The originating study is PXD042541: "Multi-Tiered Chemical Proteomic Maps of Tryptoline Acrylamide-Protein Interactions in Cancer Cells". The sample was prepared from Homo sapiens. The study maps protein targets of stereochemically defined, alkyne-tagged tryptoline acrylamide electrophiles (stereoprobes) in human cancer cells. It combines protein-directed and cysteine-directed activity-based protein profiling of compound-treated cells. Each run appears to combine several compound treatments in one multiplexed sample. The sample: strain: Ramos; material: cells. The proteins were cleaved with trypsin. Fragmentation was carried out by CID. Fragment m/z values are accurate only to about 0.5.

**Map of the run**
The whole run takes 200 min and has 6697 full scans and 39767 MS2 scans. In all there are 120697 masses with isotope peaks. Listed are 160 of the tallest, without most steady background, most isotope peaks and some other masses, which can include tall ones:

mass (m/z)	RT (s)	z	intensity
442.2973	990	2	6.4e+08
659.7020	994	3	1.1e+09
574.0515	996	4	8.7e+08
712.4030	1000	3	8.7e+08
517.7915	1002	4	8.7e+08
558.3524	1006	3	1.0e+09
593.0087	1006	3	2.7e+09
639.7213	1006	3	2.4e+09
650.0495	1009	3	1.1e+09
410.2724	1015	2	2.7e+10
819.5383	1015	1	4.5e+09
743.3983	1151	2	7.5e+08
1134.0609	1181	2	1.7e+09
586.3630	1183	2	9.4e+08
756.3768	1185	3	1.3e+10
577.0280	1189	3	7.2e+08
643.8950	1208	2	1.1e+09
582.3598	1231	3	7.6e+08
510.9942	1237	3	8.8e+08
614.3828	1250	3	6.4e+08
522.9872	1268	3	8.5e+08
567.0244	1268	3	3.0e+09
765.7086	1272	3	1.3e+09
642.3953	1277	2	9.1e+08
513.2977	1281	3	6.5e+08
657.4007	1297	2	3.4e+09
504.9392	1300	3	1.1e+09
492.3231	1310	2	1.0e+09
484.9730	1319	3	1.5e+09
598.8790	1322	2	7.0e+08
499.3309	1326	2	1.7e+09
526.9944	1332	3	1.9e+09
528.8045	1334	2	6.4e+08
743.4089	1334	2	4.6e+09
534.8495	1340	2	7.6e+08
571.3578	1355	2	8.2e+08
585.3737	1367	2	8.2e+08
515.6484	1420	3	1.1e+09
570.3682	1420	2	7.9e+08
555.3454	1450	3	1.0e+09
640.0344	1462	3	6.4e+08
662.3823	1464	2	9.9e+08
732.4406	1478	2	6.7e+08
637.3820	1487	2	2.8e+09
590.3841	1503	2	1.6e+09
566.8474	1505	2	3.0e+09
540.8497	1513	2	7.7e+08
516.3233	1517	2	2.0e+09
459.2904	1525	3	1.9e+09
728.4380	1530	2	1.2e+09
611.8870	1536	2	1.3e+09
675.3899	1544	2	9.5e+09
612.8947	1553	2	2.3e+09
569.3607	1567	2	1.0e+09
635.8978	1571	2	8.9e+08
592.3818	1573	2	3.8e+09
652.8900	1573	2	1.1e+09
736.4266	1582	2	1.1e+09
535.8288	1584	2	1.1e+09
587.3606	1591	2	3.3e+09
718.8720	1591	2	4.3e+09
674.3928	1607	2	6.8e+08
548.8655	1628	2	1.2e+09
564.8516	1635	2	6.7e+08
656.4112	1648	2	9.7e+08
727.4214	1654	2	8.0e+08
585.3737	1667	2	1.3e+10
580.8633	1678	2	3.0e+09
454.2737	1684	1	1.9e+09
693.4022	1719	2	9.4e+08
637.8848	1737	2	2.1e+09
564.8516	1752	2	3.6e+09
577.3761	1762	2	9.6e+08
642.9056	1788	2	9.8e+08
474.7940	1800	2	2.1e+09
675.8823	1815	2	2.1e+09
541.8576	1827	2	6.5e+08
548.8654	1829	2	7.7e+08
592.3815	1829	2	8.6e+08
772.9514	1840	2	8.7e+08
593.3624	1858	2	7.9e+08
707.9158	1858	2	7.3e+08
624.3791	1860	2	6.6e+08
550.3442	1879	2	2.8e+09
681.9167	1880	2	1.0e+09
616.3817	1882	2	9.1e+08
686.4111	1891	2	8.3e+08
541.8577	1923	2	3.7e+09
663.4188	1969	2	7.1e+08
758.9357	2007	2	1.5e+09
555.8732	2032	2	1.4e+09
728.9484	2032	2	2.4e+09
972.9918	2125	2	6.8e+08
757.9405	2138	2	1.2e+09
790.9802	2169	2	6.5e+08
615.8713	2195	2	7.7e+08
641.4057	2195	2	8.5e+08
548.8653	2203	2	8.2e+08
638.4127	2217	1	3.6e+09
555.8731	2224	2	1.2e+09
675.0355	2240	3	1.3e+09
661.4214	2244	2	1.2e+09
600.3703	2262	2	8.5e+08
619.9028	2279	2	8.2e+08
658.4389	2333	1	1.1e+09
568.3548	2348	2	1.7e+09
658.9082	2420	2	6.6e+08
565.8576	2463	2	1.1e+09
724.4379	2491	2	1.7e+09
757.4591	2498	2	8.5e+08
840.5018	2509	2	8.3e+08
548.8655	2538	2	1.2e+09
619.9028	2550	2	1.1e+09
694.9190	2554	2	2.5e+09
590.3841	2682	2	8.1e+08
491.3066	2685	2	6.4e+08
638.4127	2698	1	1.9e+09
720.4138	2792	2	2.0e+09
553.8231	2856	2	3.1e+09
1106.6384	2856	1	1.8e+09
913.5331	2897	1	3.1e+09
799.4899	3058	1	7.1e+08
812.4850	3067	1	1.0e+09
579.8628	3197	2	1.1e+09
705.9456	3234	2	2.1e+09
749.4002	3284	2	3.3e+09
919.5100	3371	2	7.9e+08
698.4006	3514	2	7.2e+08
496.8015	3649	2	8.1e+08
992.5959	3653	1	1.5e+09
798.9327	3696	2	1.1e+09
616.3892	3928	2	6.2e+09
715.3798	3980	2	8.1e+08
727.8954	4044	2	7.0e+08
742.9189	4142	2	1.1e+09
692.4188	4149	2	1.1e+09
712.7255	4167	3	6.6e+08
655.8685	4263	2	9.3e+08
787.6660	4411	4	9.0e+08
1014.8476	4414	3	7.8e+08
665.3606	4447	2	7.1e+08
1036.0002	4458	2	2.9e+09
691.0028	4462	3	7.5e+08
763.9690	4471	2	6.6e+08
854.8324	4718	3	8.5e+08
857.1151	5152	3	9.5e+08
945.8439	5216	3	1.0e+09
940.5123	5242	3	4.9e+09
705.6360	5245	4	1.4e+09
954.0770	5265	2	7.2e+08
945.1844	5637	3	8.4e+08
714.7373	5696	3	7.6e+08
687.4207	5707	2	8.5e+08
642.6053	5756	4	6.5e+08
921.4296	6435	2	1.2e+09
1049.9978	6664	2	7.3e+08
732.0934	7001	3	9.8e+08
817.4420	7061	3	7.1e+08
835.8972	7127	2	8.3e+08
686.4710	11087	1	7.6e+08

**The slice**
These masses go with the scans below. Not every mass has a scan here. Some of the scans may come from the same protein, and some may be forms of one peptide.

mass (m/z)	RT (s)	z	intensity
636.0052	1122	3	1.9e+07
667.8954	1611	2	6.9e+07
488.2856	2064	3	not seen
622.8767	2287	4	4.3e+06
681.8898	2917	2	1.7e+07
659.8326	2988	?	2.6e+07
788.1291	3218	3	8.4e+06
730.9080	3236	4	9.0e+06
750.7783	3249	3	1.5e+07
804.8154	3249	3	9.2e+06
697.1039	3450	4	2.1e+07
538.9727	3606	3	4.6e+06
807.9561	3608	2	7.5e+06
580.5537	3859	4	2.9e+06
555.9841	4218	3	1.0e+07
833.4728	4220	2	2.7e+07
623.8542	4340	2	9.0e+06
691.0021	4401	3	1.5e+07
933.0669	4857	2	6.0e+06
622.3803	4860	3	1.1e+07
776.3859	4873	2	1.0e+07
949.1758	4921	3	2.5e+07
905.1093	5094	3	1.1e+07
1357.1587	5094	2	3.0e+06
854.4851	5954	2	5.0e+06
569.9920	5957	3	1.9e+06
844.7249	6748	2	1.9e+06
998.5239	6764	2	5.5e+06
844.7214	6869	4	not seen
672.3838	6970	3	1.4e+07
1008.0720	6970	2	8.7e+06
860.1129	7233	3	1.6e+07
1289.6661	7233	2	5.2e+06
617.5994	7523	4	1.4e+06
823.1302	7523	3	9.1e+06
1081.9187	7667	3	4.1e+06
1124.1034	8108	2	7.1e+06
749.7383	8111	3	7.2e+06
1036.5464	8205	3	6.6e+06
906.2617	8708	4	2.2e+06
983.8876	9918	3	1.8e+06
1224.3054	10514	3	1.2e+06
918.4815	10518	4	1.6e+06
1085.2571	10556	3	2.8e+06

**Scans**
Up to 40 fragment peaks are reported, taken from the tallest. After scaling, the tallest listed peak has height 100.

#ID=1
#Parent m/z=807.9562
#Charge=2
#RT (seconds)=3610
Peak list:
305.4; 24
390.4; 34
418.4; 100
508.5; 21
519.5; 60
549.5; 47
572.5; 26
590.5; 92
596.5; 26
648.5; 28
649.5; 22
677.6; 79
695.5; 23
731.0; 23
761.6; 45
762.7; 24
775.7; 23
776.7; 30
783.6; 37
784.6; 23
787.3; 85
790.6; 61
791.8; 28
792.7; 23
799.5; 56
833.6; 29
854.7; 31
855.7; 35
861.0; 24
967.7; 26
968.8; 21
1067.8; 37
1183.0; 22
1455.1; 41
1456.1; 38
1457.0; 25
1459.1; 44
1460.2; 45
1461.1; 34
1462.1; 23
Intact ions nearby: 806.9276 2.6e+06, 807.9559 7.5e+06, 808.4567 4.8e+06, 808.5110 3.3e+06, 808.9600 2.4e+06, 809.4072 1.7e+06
Leading candidate: (tmtpro)-EDVLAGMSGK(tmtpro)
Assignment confidence: 99%
From: DNA topoisomerase 2-beta (TOP2B, Q02880)
Peaks accounted for: 508.5 y2, 783.6 y5, 854.7 y6, 967.7 y7, 549.5 b2, 648.5 b3, 761.6 b4, 762.7 b4 M+1, 784.6 y5 M+1

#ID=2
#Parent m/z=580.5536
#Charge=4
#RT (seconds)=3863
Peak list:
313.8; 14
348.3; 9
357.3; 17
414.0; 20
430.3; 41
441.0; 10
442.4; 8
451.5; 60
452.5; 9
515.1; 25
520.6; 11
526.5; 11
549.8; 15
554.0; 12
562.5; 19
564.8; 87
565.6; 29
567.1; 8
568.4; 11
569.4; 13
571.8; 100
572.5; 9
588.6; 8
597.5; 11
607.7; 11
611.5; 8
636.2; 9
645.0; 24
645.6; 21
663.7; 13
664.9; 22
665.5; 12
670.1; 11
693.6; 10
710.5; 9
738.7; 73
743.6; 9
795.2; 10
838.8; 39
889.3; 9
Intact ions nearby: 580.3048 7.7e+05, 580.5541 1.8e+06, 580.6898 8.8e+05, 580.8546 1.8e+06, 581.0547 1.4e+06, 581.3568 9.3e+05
Leading candidate: (tmtpro)-HTTSIFDDFAHYEK(tmtpro)
Assignment confidence: 99%
From: YTH domain-containing family protein 1 (YTHDF1, Q9BYJ9) (or a close relative)
Peaks accounted for: 451.5 y1, 743.6 y3, 441.0 y4++, 549.8 y6++, 607.7 y7++, 664.9 y8++, 738.7 y9++, 795.2 y10++, 838.8 y11++, 889.3 y12++, 442.4 b1, 554.0 b7++, 611.5 b8++, 452.5 y1 M+1

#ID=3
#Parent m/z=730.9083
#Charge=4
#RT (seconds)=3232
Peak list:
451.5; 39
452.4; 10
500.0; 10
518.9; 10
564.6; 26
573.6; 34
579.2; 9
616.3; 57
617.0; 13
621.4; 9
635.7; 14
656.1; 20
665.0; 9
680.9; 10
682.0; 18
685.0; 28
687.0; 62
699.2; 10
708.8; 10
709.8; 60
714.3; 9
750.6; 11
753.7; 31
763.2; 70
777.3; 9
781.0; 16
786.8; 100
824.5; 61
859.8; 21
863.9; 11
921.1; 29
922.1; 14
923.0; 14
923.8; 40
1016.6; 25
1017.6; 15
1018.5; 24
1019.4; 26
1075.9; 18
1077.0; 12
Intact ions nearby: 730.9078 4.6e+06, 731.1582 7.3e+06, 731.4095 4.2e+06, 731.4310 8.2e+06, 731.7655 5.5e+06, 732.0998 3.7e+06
Leading candidate: (tmtpro)-K(tmtpro)MNGTLDHPDQPDLDAIK(tmtpro)
Assignment confidence: 98%
From: Isoform 4 of CUGBP Elav-like family member 1 (CELF1, Q92879-4)
Peaks accounted for: 451.5 y1, 564.6 y2, 635.7 y3, 750.6 y4, 863.9 y5, 1075.9 y7, 708.8 y10++, 777.3 y11++, 685.0 b7++, 753.7 b8++, 859.8 b10++, 573.6 b10+++, 923.8 b11++, 616.3 b11+++, 687.0 b13+++, 763.2 b15+++, 786.8 b16+++, 824.5 b17+++, 709.8 a1, 452.4 y1 M+1, 1077.0 y7 M+1

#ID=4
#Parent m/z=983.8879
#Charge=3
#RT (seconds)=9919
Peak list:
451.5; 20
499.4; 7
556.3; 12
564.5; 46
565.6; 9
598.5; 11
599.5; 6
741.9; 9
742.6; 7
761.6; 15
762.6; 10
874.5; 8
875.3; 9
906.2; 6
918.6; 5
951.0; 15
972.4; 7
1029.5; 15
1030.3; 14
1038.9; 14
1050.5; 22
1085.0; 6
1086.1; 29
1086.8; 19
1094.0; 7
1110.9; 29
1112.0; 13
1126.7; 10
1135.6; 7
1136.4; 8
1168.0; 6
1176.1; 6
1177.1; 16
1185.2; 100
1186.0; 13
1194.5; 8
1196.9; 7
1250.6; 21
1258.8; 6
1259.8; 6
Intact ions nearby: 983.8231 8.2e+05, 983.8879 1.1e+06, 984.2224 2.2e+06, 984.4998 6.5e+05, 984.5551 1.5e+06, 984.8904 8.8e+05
Leading candidate: (tmtpro)-EVTLHLLPGEQLLC(triox)EASTVLK(tmtpro)
Assignment confidence: 35%
From: Myotubularin-related protein 12 (MTMR12, Q9C0I1), if the peptide is right
Peaks accounted for: 451.5 y1, 564.5 y2, 1258.8 y20++, 499.4 b6++, 1110.9 b7, 556.3 b7++, 761.6 b11++, 1050.5 b16++, 1250.6 b20++ or y20-NH3++, 565.6 y2 M+1, 1112.0 b7 M+1

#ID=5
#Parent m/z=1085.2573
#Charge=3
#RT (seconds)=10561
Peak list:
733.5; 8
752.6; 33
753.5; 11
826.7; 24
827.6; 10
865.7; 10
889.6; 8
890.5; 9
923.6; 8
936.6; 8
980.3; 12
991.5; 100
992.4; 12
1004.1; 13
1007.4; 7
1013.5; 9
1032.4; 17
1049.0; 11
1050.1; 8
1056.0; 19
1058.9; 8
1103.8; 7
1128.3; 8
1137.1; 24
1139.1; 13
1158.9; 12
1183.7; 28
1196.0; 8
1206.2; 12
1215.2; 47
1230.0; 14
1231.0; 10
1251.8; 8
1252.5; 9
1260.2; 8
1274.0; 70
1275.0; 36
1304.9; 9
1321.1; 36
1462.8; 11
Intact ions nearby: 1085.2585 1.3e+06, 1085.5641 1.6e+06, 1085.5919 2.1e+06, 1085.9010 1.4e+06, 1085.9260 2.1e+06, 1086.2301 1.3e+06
Leading candidate: (tmtpro)-LAASVLDALDPPGPTLDPLDLLPYSETR
Assignment confidence: 60%
From: Zinc finger CCCH domain-containing protein 7B (ZC3H7B, Q9UGR2), if the peptide is right
Peaks accounted for: 752.6 y6, 991.5 y18++, 1049.0 y19++, 1158.9 b9, 1274.0 b10, 1139.1 b20++, 1251.8 b22++, 865.7 y7 or y15++, 753.5 y6 M+1, 1275.0 b10 M+1

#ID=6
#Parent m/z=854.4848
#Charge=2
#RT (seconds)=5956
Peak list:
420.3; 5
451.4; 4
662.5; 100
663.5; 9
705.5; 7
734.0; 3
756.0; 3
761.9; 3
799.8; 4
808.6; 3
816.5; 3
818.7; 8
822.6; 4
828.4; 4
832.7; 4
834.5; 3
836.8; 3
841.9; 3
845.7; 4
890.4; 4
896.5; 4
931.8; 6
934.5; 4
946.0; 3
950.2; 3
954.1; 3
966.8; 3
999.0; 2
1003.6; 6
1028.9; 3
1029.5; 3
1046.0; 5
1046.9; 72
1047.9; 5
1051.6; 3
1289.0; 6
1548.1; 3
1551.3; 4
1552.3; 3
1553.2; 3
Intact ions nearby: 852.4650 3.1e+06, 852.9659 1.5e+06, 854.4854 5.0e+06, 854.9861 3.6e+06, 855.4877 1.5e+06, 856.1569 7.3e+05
Leading candidate: (tmtpro)-DTALLLDPNIYR
Assignment confidence: 99%
From: Zinc finger protein AEBP2 (AEBP2, Q6ZN18)
Peaks accounted for: 451.4 y3, 662.5 y5, 1003.6 y8, 1289.0 y11, 420.3 b1, 705.5 b4, 818.7 b5, 931.8 b6, 1046.9 b7, 1028.9 b7-H2O, 845.7 precursor-H2O++, 663.5 y5 M+1, 1047.9 b7 M+1

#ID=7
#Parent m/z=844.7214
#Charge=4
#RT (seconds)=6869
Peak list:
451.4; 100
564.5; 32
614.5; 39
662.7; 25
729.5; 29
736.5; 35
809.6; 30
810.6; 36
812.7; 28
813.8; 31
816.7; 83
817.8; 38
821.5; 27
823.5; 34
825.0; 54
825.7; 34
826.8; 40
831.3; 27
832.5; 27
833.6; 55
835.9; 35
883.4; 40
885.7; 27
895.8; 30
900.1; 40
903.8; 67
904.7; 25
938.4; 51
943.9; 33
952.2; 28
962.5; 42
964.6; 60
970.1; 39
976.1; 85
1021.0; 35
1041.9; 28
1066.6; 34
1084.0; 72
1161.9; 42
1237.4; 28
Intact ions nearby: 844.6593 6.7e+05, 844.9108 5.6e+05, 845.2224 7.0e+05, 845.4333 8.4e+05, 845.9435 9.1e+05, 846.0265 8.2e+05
Leading candidate: (tmtpro)-EQVLEPMLN(deam)GTDK(tmtpro)TPALISDYK(tmtpro)
Assignment confidence: 70%
From: DNA topoisomerase 2-beta (TOP2B, Q02880), if the peptide is right
Peaks accounted for: 451.4 y1, 614.5 y2, 729.5 y3, 816.7 y4, 1066.6 y14++, 1237.4 y17++, 903.8 b5, 1084.0 b14++, 885.7 b5-H2O, 817.8 y4 M+1, 904.7 b5 M+1

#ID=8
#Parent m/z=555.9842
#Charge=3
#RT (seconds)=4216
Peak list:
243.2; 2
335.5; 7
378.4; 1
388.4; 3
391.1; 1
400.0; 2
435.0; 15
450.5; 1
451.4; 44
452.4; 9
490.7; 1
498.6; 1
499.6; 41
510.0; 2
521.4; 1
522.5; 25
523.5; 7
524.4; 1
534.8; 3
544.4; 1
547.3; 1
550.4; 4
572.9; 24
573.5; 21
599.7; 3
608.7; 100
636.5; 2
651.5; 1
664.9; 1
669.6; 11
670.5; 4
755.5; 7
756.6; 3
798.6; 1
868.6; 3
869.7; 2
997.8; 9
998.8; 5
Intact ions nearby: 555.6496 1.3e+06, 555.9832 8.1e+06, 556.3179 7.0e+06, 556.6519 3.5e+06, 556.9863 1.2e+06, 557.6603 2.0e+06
Leading candidate: (tmtpro)-ASYELEFAK(tmtpro)
Assignment confidence: 99%
From: GEM-interacting protein (GMIP, Q9P107)
Peaks accounted for: 451.4 y1, 522.5 y2, 669.6 y3, 335.5 y3++, 798.6 y4, 400.0 y4++, 755.5 b4, 868.6 b5, 435.0 b5++, 997.8 b6, 499.6 b6++, 572.9 b7++, 608.7 b8++, 599.7 b8-H2O++, 550.4 precursor-H2O+++, 452.4 y1 M+1, 523.5 y2 M+1, 670.5 y3 M+1, 756.6 b4 M+1, 869.7 b5 M+1, 998.8 b6 M+1

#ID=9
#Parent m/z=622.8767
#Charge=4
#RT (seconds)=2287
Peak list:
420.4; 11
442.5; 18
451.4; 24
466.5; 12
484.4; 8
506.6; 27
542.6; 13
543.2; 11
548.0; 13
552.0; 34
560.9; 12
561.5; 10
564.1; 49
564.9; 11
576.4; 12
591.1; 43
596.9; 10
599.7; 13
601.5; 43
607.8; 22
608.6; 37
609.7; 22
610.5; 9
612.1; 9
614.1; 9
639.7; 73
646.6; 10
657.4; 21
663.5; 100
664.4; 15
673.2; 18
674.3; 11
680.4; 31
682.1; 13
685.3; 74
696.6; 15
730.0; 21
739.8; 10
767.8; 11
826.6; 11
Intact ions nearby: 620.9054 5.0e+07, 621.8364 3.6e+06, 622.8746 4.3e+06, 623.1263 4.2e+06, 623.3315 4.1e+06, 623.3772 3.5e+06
Leading candidate: no peptide assigned

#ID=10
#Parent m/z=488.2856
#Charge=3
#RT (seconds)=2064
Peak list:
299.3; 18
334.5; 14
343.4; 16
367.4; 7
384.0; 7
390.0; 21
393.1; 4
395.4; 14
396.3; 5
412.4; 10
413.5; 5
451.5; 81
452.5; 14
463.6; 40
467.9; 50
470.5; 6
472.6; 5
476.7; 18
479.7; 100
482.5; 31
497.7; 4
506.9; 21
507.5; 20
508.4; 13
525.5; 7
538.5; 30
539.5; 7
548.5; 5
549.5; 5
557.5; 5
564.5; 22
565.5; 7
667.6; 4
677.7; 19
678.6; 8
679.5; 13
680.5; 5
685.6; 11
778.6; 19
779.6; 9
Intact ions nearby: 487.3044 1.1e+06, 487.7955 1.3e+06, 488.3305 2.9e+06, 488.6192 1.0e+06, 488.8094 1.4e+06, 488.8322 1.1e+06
Leading candidate: (tmtpro)-ESSAVFSK(tmtpro)
Assignment confidence: 95%
From: Breast cancer type 1 susceptibility protein (BRCA1, P38398)
Peaks accounted for: 451.5 y1, 538.5 y2, 685.6 y3, 343.4 y3++, 393.1 y4++, 679.5 b4, 778.6 b5, 390.0 b5++, 463.6 b6++, 667.6 y3-H2O, 384.0 y4-H2O++, 482.5 precursor-H2O+++, 452.5 y1 M+1, 539.5 y2 M+1, 680.5 b4 M+1, 779.6 b5 M+1

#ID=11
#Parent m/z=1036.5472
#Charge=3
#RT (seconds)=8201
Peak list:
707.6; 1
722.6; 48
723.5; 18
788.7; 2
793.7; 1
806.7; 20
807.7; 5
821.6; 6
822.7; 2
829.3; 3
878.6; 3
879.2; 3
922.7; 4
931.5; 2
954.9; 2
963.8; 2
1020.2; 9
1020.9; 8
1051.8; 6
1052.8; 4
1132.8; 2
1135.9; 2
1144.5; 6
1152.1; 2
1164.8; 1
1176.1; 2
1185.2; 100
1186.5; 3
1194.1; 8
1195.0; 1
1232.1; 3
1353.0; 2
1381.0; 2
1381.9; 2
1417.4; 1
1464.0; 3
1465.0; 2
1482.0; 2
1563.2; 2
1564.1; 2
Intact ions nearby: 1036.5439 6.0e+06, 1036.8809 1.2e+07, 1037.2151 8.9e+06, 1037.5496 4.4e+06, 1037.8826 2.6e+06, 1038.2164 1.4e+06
Leading candidate: (tmtpro)-TTVTVPNDGGPIEAVSTIETVPYWTR
Assignment confidence: 90%
From: Rac GTPase-activating protein 1 (RACGAP1, Q9H0H5)
Peaks accounted for: 722.6 y5, 821.6 y6, 922.7 y7, 1051.8 y8, 1353.0 y11, 931.5 y16++, 806.7 b5, 1132.8 b8, 829.3 b14++, 878.6 b15++, 1144.5 b20++, 1194.1 b21++, 788.7 b5-H2O, 963.8 b17-H2O++, 1020.2 b18-H2O++, 723.5 y5 M+1, 807.7 b5 M+1, 822.7 y6 M+1, 1052.8 y8 M+1

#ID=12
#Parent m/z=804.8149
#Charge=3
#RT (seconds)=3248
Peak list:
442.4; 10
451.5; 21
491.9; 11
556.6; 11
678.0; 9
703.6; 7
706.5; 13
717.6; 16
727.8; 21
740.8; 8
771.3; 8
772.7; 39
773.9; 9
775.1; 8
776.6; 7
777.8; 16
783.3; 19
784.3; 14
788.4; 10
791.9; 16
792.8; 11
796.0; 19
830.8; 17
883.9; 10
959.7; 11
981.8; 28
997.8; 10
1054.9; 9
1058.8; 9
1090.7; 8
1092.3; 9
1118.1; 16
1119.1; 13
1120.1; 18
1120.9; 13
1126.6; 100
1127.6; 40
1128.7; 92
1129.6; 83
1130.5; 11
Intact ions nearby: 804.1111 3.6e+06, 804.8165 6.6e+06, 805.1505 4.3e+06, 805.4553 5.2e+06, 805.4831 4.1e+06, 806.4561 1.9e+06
Leading candidate: (tmtpro)-NANLIEVNEEVK(tmtpro)K(tmtpro)
Assignment confidence: 99%
From: Vacuolar fusion protein CCZ1 homolog (CCZ1, P86791)
Peaks accounted for: 451.5 y1, 883.9 y2, 556.6 y4++, 678.0 y6++, 727.8 y7++, 997.8 y12++, 717.6 b4, 830.8 b5, 959.7 b6, 1058.8 b7, 981.8 b12++, 783.3 y8-H2O++

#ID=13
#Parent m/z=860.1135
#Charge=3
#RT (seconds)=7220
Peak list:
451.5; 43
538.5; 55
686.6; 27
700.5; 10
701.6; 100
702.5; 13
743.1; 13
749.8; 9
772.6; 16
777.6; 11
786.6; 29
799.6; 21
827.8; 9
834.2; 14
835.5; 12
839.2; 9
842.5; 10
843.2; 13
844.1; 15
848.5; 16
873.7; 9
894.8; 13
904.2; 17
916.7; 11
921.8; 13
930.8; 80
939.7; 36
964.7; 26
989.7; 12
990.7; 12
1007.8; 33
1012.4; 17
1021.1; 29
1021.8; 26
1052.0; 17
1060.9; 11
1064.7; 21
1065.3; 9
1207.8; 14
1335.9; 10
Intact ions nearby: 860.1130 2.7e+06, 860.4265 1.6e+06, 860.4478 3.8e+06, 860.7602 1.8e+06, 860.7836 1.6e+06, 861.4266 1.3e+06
Leading candidate: TEDLSSNFLSLQEIQTAYSK(tmtpro)
Assignment confidence: 99%
From: Myotubularin-related protein 12 (MTMR12, Q9C0I1)
Peaks accounted for: 451.5 y1, 538.5 y2, 701.6 y3, 772.6 y4, 873.7 y5, 686.6 y9++, 743.1 y10++, 786.6 y11++, 843.2 y12++, 916.7 y13++, 1060.9 y16++, 1007.8 b9, 1207.8 b11, 1335.9 b12, 904.2 b16++, 939.7 b17++, 1021.1 b18++, 1064.7 b19++, 777.6 y11-H2O++, 834.2 y12-H2O++, 964.7 y14-H2O++, 930.8 b17-H2O++, 1012.4 b18-H2O++, 702.5 y3 M+1

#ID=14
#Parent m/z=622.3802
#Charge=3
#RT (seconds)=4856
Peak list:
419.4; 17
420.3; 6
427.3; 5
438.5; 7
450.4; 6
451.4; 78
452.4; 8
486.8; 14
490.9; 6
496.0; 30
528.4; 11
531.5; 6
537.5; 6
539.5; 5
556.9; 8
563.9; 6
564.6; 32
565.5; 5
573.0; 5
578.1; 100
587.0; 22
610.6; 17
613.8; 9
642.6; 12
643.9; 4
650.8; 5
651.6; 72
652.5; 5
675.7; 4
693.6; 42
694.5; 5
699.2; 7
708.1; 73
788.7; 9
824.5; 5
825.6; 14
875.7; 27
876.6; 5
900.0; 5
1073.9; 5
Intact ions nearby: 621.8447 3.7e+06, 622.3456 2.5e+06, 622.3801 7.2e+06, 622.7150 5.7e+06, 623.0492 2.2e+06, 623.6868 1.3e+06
Leading candidate: (tmtpro)-LIQESPTVELK(tmtpro)
Assignment confidence: 99%
From: Centrosomal protein of 57 kDa (CEP57, Q86XR8)
Peaks accounted for: 451.4 y1, 564.6 y2, 693.6 y3, 496.0 y6++, 539.5 y7++, 531.5 b2, 788.7 b4, 875.7 b5, 1073.9 b7, 537.5 b7++, 587.0 b8++, 651.6 b9++, 708.1 b10++, 675.7 y3-H2O, 528.4 b7-H2O++, 578.1 b8-H2O++, 699.2 b10-H2O++, 486.8 b6++ or y6-H2O++, 642.6 b3-NH3 or b9-H2O++, 452.4 y1 M+1, 565.5 y2 M+1, 694.5 y3 M+1, 876.6 b5 M+1

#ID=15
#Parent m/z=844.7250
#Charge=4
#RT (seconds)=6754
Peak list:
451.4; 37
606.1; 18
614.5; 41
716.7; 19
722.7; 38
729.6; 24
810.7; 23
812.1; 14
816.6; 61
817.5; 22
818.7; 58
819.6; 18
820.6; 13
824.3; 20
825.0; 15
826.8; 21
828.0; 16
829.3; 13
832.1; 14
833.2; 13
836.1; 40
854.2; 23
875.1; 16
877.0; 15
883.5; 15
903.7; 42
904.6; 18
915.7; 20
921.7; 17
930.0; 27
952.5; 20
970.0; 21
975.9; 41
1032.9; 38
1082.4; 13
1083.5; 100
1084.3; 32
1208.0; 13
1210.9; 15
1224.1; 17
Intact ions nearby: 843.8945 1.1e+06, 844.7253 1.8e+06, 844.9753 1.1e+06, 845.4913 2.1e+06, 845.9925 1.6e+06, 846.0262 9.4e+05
Leading candidate: (tmtpro)-EQVLEPMLNGTDK(tmtpro)TPALISDYK(tmtpro) at M+1
Assignment confidence: 80%
Other contenders: (tmtpro)-EQVLEPMLN(deam)GTDK(tmtpro)TPALISDYK(tmtpro) - 10%
Either deamidation, or the instrument picked a heavier isotope.
From: DNA topoisomerase 2-beta (TOP2B, Q02880)
Peaks accounted for (best match): 451.4 y1, 614.5 y2, 729.6 y3, 816.6 y4, 1210.9 y8, 606.1 y8++, 825.0 y17+++, 903.7 b5, 1032.9 b13++, 1083.5 b14++, 1224.1 b17++, 817.5 y4 M+1, 904.6 b5 M+1

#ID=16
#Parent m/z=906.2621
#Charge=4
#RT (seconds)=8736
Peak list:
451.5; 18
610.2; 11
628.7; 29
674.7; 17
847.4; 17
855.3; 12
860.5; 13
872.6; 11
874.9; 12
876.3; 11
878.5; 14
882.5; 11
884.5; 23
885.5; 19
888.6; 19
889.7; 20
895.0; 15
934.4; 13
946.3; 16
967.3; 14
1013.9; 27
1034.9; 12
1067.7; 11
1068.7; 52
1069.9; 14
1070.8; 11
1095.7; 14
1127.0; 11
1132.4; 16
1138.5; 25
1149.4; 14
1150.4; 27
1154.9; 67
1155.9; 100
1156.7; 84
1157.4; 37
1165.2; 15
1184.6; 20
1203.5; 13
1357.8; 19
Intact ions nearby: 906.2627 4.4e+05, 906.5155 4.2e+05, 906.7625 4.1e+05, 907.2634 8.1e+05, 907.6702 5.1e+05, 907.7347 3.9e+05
Leading candidate: (tmtpro)-DGK(tmtpro)PVIEYQEEELLDK(tmtpro)VYSSVLR
Assignment confidence: 99%
From: Vacuolar fusion protein CCZ1 homolog (CCZ1, P86791)
Peaks accounted for: 1138.5 y16++, 1068.7 y22+++, 610.2 b6++, 674.7 b7++, 884.5 b10++, 1013.9 b12++, 1127.0 b14++

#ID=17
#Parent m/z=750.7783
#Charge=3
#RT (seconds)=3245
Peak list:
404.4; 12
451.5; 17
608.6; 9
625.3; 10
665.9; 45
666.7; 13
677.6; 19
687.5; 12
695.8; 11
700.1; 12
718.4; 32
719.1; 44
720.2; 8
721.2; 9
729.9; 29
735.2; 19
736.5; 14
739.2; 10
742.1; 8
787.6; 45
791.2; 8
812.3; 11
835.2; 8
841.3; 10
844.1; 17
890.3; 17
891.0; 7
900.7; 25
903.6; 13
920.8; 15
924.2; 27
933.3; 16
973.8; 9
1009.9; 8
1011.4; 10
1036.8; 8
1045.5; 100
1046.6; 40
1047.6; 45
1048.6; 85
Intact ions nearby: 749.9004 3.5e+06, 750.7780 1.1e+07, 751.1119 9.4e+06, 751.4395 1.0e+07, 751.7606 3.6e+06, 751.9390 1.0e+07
Leading candidate: (tmtpro)-VYSK(tmtpro)EDQDLLK(tmtpro)
Assignment confidence: 99%
From: NKG2-D type II integral membrane protein (KLRK1, P26718)
Peaks accounted for: 451.5 y1, 677.6 y3, 920.8 y5, 924.2 y10++, 404.4 b1, 608.6 b5++, 665.9 b6++, 787.6 b8++, 844.1 b9++, 900.7 b10++, 721.2 b7-H2O++, 835.2 b9-H2O++

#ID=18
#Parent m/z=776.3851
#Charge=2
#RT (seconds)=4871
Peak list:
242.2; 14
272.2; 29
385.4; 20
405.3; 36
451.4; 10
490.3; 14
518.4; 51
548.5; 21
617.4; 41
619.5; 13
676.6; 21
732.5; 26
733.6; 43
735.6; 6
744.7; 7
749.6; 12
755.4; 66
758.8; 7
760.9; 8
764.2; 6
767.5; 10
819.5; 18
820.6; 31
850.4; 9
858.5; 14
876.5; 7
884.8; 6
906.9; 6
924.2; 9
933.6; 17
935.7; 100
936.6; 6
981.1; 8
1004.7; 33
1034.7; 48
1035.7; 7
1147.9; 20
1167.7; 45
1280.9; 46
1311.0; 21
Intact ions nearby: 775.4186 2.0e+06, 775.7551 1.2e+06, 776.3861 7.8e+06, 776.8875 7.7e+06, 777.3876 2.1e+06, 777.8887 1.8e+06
Leading candidate: unknown

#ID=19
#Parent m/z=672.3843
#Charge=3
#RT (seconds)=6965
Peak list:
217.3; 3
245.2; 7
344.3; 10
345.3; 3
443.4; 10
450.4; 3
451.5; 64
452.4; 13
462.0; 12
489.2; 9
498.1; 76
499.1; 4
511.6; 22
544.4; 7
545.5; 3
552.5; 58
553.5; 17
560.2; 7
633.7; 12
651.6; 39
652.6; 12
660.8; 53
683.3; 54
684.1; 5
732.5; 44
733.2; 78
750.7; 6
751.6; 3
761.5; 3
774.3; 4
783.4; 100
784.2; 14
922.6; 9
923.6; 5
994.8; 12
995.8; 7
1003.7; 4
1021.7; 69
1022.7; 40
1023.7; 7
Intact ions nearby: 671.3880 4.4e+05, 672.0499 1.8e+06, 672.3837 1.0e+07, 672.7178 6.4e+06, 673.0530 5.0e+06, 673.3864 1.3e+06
Leading candidate: (tmtpro)-DFPEEVPFVVTK(tmtpro)
Assignment confidence: 99%
From: GEM-interacting protein (GMIP, Q9P107)
Peaks accounted for: 451.5 y1, 552.5 y2, 651.6 y3, 750.7 y4, 994.8 y6, 498.1 y6++, 922.6 b5, 462.0 b5++, 1021.7 b6, 511.6 b6++, 560.2 b7++, 633.7 b8++, 683.3 b9++, 732.5 b10++, 783.4 b11++, 489.2 y6-H2O++, 1003.7 b6-H2O, 452.4 y1 M+1, 553.5 y2 M+1, 652.6 y3 M+1, 751.6 y4 M+1, 923.6 b5 M+1, 995.8 y6 M+1, 1022.7 b6 M+1

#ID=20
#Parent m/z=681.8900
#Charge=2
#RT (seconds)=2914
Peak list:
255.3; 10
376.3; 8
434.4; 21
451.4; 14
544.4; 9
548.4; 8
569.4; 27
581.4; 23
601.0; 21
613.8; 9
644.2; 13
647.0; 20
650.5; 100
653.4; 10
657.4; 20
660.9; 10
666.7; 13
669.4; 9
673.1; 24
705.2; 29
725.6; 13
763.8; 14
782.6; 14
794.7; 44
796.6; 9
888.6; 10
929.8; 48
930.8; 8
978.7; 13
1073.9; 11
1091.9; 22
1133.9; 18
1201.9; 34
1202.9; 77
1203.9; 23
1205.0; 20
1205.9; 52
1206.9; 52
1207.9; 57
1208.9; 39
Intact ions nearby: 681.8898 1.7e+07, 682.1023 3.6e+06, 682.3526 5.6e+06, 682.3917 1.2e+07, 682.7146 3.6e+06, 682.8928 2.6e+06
Leading candidate: (tmtpro)-EFVNPSLPR
Assignment confidence: 99%
From: Breast cancer type 1 susceptibility protein (BRCA1, P38398)
Peaks accounted for: 569.4 y5, 782.6 y7, 929.8 y8, 434.4 b1, 581.4 b2, 794.7 b4, 978.7 b6, 255.3 y2-NH3, 673.1 precursor-H2O++, 930.8 y8 M+1

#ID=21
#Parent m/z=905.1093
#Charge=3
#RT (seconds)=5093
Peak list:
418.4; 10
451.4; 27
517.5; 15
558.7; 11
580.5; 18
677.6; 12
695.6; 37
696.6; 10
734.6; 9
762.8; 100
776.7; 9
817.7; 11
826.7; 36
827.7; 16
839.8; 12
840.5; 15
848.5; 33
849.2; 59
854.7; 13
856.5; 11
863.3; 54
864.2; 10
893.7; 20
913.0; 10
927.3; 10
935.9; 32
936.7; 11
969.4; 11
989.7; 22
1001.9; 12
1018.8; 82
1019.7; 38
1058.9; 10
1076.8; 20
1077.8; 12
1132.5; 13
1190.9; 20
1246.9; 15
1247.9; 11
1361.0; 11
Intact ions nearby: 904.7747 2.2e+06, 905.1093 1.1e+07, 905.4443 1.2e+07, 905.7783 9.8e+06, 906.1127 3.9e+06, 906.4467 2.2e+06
Leading candidate: (tmtpro)-LVGGGESNPMNYNSYMDEK(tmtpro)
Assignment confidence: 99%
From: Friend leukemia integration 1 transcription factor (FLI1, Q01543)
Peaks accounted for: 451.4 y1, 580.5 y2, 695.6 y3, 826.7 y4, 989.7 y5, 1076.8 y6, 1190.9 y7, 734.6 y9++, 848.5 y11++, 418.4 b1, 517.5 b2, 817.7 b6, 1018.8 b8, 558.7 b9++, 1246.9 b10, 1361.0 b11, 762.8 b12++, 863.3 b14++, 839.8 y11-H2O++, 935.9 b15-H2O++, 1058.9 b17-H2O++, 677.6 y3-H2O or y8++, 696.6 y3 M+1, 827.7 y4 M+1, 1019.7 b8 M+1, 1077.8 y6 M+1, 1247.9 b10 M+1

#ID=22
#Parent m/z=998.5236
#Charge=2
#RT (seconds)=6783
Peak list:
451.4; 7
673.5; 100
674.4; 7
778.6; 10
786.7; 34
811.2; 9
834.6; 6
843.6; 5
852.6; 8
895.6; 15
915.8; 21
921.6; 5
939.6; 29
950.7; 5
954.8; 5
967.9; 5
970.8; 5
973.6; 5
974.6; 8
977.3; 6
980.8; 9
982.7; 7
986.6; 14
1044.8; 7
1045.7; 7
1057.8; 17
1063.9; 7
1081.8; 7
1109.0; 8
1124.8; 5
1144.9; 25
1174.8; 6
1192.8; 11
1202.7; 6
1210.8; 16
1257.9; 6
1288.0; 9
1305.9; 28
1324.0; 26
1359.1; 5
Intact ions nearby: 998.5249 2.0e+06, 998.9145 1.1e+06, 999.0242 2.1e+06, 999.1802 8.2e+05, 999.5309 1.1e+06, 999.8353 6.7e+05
Leading candidate: unknown

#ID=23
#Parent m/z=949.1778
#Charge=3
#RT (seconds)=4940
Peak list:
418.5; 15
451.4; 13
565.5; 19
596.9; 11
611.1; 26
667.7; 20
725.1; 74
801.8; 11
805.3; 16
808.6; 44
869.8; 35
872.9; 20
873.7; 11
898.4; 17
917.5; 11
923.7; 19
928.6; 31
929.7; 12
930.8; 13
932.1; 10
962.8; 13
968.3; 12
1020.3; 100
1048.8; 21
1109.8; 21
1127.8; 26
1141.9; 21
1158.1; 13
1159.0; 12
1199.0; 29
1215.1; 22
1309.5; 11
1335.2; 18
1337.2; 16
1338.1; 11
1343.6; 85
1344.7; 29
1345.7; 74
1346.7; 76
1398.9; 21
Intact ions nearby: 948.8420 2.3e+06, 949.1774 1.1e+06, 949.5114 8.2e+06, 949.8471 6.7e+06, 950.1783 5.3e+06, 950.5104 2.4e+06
Leading candidate: unknown

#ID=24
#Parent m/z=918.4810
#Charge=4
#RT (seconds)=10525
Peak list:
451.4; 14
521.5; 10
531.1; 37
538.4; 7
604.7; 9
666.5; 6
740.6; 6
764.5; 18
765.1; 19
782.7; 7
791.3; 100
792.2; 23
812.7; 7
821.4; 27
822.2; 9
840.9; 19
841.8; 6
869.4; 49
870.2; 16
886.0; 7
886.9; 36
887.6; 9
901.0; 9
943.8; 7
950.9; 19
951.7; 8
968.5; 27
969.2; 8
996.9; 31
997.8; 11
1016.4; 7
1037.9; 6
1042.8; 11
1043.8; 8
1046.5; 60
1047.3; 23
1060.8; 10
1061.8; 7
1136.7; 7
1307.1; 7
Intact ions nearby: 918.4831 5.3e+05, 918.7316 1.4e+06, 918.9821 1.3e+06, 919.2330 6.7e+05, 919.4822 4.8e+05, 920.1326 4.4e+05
Leading candidate: (tmtpro)-DNNPVVVLENELMYGVPFEFPPEAQSK(tmtpro)
Assignment confidence: 99%
From: Pyruvate dehydrogenase E1 component subunit beta, mitochondrial (PDHB, P11177)
Peaks accounted for: 451.4 y1, 538.4 y2, 666.5 y3, 1060.8 y7, 531.1 y7++, 604.7 y8++, 791.3 y11++, 840.9 y12++, 869.4 y13++, 950.9 y14++, 1016.4 y15++, 943.8 b6, 1042.8 b7, 764.5 b11++, 821.4 b12++, 886.9 b13++, 968.5 b14++, 996.9 b15++, 1046.5 b16++, 521.5 y2-NH3, 1043.8 b7 M+1, 1061.8 y7 M+1

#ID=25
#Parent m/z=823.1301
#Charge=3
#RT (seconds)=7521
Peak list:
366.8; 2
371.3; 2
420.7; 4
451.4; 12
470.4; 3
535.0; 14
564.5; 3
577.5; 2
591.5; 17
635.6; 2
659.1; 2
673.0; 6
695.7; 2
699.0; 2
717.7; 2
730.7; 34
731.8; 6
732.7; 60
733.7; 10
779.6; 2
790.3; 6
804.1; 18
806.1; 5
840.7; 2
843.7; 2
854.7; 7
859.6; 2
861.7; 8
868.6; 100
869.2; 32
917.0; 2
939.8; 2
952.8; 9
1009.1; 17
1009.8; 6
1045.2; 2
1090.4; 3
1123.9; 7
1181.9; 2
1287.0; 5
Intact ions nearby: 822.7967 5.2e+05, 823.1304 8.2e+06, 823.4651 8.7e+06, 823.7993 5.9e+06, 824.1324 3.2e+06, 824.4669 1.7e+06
Leading candidate: (tmtpro)-DLAHVVEIYDFEPALK(tmtpro)
Assignment confidence: 99%
From: R3H and coiled-coil domain-containing protein 1 (R3HCC1, Q9Y3T6)
Peaks accounted for: 451.4 y1, 564.5 y2, 635.6 y3, 732.7 y4, 861.7 y5, 1123.9 y7, 1287.0 y8, 840.7 b5, 939.8 b6, 535.0 b7++, 1181.9 b8, 591.5 b8++, 673.0 b9++, 730.7 b10++, 804.1 b11++, 868.6 b12++, 917.0 b13++, 952.8 b14++, 843.7 y5-H2O, 859.6 b12-H2O++, 1009.1 b15++ or y6, 733.7 y4 M+1

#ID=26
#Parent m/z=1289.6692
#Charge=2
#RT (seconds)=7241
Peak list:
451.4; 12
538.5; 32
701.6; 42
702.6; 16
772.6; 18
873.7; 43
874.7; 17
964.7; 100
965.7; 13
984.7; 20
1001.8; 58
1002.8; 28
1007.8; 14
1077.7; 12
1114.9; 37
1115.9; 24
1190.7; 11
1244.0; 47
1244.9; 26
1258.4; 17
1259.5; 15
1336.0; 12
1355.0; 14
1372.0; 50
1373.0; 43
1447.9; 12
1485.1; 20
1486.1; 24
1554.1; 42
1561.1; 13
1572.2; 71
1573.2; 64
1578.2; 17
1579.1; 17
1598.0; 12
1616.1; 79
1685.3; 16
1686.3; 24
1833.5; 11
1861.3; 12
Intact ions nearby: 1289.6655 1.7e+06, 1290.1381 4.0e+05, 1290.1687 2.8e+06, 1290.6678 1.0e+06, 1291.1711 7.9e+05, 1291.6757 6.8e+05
The same neutral mass as scan 13, at another charge and at about the same time. Recurring here: that scan's b9, b12, y1, y2, y3, y4 and y5.
Leading candidate: TEDLSSNFLSLQEIQTAYSK(tmtpro)
Assignment confidence: 99%
From: Myotubularin-related protein 12 (MTMR12, Q9C0I1)
Peaks accounted for: 451.4 y1, 538.5 y2, 701.6 y3, 772.6 y4, 873.7 y5, 1001.8 y6, 1114.9 y7, 1244.0 y8, 1372.0 y9, 1485.1 y10, 1572.2 y11, 1685.3 y12, 1007.8 b9, 1336.0 b12, 1578.2 b14, 984.7 y6-NH3, 1355.0 y9-NH3, 1077.7 b10-NH3, 1190.7 b11-NH3, 1447.9 b13-NH3, 1561.1 b14-NH3, 702.6 y3 M+1, 874.7 y5 M+1, 1002.8 y6 M+1, 1115.9 y7 M+1, 1244.9 y8 M+1, 1373.0 y9 M+1, 1486.1 y10 M+1, 1573.2 y11 M+1, 1579.1 b14 M+1

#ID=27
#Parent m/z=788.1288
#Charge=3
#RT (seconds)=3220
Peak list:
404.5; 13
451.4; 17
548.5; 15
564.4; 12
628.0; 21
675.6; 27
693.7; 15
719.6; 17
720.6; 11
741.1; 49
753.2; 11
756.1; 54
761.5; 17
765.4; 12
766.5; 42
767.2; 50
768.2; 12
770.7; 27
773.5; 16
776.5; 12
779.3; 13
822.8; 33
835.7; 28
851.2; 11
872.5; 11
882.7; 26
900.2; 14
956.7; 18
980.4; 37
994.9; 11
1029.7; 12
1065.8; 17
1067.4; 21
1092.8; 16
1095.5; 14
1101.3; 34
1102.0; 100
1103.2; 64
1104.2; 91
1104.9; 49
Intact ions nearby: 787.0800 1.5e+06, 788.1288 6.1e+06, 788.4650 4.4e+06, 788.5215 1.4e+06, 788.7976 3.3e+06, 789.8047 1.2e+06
Leading candidate: (tmtpro)-VSEVYPEK(tmtpro)EELK(tmtpro)
Assignment confidence: 99%
From: Solute carrier family 2, facilitated glucose transporter member 5 (SLC2A5, P22732)
Peaks accounted for: 451.4 y1, 564.4 y2, 693.7 y3, 741.1 y7++, 872.5 y9++, 980.4 y11++, 404.5 b1, 719.6 b4, 882.7 b5, 835.7 b9++, 900.2 b10++, 956.7 b11++, 675.6 y3-H2O, 822.8 y4 or y8++

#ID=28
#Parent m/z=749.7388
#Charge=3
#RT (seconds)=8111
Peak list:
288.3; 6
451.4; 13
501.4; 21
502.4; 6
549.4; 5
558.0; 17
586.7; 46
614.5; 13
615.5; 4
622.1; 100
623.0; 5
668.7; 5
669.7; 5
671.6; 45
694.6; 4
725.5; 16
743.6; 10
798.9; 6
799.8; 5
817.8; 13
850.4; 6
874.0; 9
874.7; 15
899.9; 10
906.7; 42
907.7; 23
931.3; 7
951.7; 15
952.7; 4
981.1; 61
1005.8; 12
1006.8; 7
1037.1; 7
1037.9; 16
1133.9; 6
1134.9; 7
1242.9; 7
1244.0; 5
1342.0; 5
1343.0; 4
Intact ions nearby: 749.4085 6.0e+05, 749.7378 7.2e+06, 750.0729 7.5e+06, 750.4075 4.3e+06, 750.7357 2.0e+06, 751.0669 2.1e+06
Leading candidate: (tmtpro)-ELFEQYGAVYEINVLR
Assignment confidence: 99%
From: Isoform 4 of CUGBP Elav-like family member 1 (CELF1, Q92879-4) (or a close relative)
Peaks accounted for: 288.3 y2, 501.4 y4, 614.5 y5, 743.6 y6, 906.7 y7, 1005.8 y8, 1133.9 y10, 694.6 b3, 951.7 b5, 558.0 b6++, 586.7 b7++, 1242.9 b8, 622.1 b8++, 1342.0 b9, 671.6 b9++, 817.8 b11++, 874.0 b12++, 931.3 b13++, 1037.1 b15++, 725.5 y6-H2O, 502.4 y4 M+1, 615.5 y5 M+1, 952.7 b5 M+1, 1006.8 y8 M+1, 1244.0 b8 M+1, 1343.0 b9 M+1

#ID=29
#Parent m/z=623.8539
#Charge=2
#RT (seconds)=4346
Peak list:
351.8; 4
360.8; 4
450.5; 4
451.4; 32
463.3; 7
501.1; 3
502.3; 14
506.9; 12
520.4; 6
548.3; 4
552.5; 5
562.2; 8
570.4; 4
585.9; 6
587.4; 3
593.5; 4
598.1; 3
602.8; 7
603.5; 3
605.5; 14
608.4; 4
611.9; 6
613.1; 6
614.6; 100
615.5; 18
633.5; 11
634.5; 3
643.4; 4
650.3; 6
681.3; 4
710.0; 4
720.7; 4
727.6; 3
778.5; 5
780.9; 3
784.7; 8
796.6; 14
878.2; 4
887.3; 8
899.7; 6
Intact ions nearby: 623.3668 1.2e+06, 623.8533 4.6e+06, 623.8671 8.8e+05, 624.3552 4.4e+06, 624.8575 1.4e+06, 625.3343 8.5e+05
Leading candidate: SFLDGIYK(tmtpro)
Assignment confidence: 99%
From: Myotubularin-related protein 12 (MTMR12, Q9C0I1)
Peaks accounted for: 451.4 y1, 614.6 y2, 727.6 y3, 784.7 y4, 899.7 y5, 506.9 y6++, 463.3 b4, 520.4 b5, 633.5 b6, 796.6 b7, 502.3 b5-H2O, 778.5 b7-H2O, 605.5 a6, 634.5 b6 M+1

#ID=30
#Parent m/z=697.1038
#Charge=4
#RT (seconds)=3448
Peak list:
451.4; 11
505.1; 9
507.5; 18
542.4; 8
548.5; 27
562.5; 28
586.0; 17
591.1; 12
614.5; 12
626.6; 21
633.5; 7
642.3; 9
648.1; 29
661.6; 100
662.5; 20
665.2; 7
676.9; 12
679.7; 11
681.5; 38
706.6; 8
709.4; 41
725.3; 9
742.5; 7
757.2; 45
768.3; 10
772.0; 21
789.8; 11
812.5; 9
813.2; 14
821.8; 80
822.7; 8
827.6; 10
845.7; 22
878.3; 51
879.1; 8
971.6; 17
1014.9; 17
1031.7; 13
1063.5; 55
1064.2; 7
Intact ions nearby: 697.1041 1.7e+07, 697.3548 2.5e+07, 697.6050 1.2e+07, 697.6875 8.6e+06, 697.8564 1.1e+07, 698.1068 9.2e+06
Leading candidate: (tmtpro)-QEVPSWLENM(ox)AYEHHYK(tmtpro)
Assignment confidence: 99%
From: ATP-dependent RNA helicase DDX3X (DDX3X, O00571) (or a close relative)
Peaks accounted for: 451.4 y1, 614.5 y2, 591.1 y6++, 626.6 y7++, 757.2 y9++, 821.8 y10++, 878.3 y11++, 586.0 y11+++, 648.1 y12+++, 1014.9 y13++, 1063.5 y14++, 709.4 y14+++, 742.5 y15+++, 562.5 b2, 661.6 b3, 845.7 b5, 1031.7 b6, 768.3 b10++, 812.5 y10-H2O++, 827.6 b5-H2O, 633.5 a3, 662.5 b3 M+1

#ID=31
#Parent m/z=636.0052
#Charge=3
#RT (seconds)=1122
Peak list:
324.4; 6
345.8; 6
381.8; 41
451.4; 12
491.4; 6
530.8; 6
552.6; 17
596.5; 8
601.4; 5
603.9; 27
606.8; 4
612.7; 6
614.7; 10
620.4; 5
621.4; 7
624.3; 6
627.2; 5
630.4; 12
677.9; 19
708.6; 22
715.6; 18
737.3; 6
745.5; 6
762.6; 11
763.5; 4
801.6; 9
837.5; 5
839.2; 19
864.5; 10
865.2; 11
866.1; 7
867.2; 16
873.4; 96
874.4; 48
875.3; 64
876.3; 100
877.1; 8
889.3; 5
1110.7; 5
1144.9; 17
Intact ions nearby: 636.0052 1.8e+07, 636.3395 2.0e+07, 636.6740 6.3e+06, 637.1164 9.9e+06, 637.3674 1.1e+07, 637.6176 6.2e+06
Leading candidate: (tmtpro)-ADRDPSNMYTK(tmtpro)
Assignment confidence: 99%
From: UDP-N-acetylglucosamine transferase subunit ALG14 (ALG14, Q96F25)
Peaks accounted for: 451.4 y1, 552.6 y2, 715.6 y3, 1144.9 y7, 708.6 y9++, 491.4 b2, 324.4 b3++, 762.6 b4, 381.8 b4++, 596.5 b8++, 677.9 b9++, 745.5 b4-NH3, 763.5 b4 M+1

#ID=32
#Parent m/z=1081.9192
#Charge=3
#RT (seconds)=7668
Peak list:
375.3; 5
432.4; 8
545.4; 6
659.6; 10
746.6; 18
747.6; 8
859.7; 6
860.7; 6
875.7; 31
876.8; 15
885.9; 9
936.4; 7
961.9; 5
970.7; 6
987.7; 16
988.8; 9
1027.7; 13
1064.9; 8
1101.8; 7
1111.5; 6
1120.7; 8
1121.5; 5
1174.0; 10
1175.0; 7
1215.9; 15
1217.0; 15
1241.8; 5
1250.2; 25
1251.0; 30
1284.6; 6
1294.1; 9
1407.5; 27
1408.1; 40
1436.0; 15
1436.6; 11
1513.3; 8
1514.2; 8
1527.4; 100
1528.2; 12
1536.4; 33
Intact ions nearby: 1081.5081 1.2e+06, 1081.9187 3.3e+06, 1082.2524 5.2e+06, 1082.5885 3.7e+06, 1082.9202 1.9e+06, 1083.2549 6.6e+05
Leading candidate: (tmtpro)-LLQSEPENPSLQETSLSVQLSNLGTVR
Assignment confidence: 90%
From: Breast cancer type 1 susceptibility protein (BRCA1, P38398)
Peaks accounted for: 375.3 y3, 432.4 y4, 545.4 y5, 746.6 y7, 859.7 y8, 987.7 y9, 1174.0 y11, 875.7 b5, 1101.8 b7, 1215.9 b8, 885.9 b13++, 936.4 b14++, 659.6 y6 or b3, 747.6 y7 M+1, 876.8 b5 M+1, 988.8 y9 M+1, 1175.0 y11 M+1

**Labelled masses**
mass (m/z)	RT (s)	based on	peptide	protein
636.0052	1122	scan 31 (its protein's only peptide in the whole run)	(tmtpro)-ADRDPSNMYTK(tmtpro)	ALG14 (rests on one peptide)
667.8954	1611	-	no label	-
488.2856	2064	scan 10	(tmtpro)-ESSAVFSK(tmtpro)	BRCA1
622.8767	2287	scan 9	no label	-
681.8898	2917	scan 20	(tmtpro)-EFVNPSLPR	BRCA1
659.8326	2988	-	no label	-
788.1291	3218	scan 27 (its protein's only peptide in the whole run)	(tmtpro)-VSEVYPEK(tmtpro)EELK(tmtpro)	SLC2A5 (rests on one peptide)
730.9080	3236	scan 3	(tmtpro)-K(tmtpro)MNGTLDHPDQPDLDAIK(tmtpro)	CELF1
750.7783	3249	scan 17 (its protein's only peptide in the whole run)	(tmtpro)-VYSK(tmtpro)EDQDLLK(tmtpro)	KLRK1 (rests on one peptide)
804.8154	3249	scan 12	(tmtpro)-NANLIEVNEEVK(tmtpro)K(tmtpro)	CCZ1
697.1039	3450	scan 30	(tmtpro)-QEVPSWLENM(ox)AYEHHYK(tmtpro)	DDX3X (or a close relative)
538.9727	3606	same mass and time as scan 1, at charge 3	(tmtpro)-EDVLAGMSGK(tmtpro)	TOP2B
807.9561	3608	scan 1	(tmtpro)-EDVLAGMSGK(tmtpro)	TOP2B
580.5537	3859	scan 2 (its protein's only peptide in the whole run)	(tmtpro)-HTTSIFDDFAHYEK(tmtpro)	YTHDF1 (or a close relative) (rests on one peptide)
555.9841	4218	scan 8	(tmtpro)-ASYELEFAK(tmtpro)	GMIP
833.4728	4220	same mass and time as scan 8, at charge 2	(tmtpro)-ASYELEFAK(tmtpro)	GMIP
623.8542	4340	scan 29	SFLDGIYK(tmtpro)	MTMR12
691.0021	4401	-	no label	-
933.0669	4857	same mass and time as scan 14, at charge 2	(tmtpro)-LIQESPTVELK(tmtpro)	CEP57
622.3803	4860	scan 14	(tmtpro)-LIQESPTVELK(tmtpro)	CEP57
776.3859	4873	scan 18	no label	-
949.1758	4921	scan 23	no label	-
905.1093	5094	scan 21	(tmtpro)-LVGGGESNPMNYNSYMDEK(tmtpro)	FLI1
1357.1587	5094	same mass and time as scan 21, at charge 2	(tmtpro)-LVGGGESNPMNYNSYMDEK(tmtpro)	FLI1
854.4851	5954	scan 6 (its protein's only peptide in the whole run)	(tmtpro)-DTALLLDPNIYR	AEBP2 (rests on one peptide)
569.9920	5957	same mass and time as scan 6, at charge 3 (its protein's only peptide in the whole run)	(tmtpro)-DTALLLDPNIYR	AEBP2 (rests on one peptide)
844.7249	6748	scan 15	(tmtpro)-EQVLEPMLNGTDK(tmtpro)TPALISDYK(tmtpro) at M+1 (uncertain)	TOP2B
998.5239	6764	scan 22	no label	-
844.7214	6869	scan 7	(tmtpro)-EQVLEPMLN(deam)GTDK(tmtpro)TPALISDYK(tmtpro) (uncertain)	TOP2B, if the peptide is right
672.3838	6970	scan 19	(tmtpro)-DFPEEVPFVVTK(tmtpro)	GMIP
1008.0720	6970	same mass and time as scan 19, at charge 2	(tmtpro)-DFPEEVPFVVTK(tmtpro)	GMIP
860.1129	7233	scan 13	TEDLSSNFLSLQEIQTAYSK(tmtpro)	MTMR12
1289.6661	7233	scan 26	TEDLSSNFLSLQEIQTAYSK(tmtpro)	MTMR12
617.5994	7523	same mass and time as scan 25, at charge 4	(tmtpro)-DLAHVVEIYDFEPALK(tmtpro)	R3HCC1
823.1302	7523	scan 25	(tmtpro)-DLAHVVEIYDFEPALK(tmtpro)	R3HCC1
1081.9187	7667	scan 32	(tmtpro)-LLQSEPENPSLQETSLSVQLSNLGTVR	BRCA1
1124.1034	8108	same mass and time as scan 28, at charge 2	(tmtpro)-ELFEQYGAVYEINVLR	CELF1 (or a close relative)
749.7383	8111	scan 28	(tmtpro)-ELFEQYGAVYEINVLR	CELF1 (or a close relative)
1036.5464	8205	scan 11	(tmtpro)-TTVTVPNDGGPIEAVSTIETVPYWTR	RACGAP1
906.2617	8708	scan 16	(tmtpro)-DGK(tmtpro)PVIEYQEEELLDK(tmtpro)VYSSVLR	CCZ1
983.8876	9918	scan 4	(tmtpro)-EVTLHLLPGEQLLC(triox)EASTVLK(tmtpro) (only a guess)	MTMR12, if the peptide is right
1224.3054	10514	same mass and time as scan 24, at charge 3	(tmtpro)-DNNPVVVLENELMYGVPFEFPPEAQSK(tmtpro)	PDHB
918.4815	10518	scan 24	(tmtpro)-DNNPVVVLENELMYGVPFEFPPEAQSK(tmtpro)	PDHB
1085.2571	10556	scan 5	(tmtpro)-LAASVLDALDPPGPTLDPLDLLPYSETR (uncertain)	ZC3H7B, if the peptide is right

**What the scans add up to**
- Scans 1 and 15: 2 peptides of DNA topoisomerase 2-beta (TOP2B, Q02880). These scans cover residues 958-979 and 1205-1214 of its 1626 residues. Scan 7 may belong here too.
- Scans 3 and 28: 2 peptides of Isoform 4 of CUGBP Elav-like family member 1 (CELF1, Q92879-4). These scans cover residues 27-44 and 61-76 of its 512 residues. 1 of the peptides could also come from a close relative.
- Scans 8 and 19: 2 peptides of GEM-interacting protein (GMIP, Q9P107). These scans cover residues 119-127 and 559-570 of its 970 residues.
- Scans 10, 20 and 32: 3 peptides of Breast cancer type 1 susceptibility protein (BRCA1, P38398). These scans cover residues 137-163, 720-728 and 1172-1179 of its 1863 residues.
- Scans 12 and 16: 2 peptides of Vacuolar fusion protein CCZ1 homolog (CCZ1, P86791). These scans cover residues 117-139 and 457-469 of its 482 residues.
- Scans 13, 26 and 29: 2 peptides of Myotubularin-related protein 12 (MTMR12, Q9C0I1). These scans cover residues 295-302 and 314-333 of its 747 residues. Scan 4 may belong here too.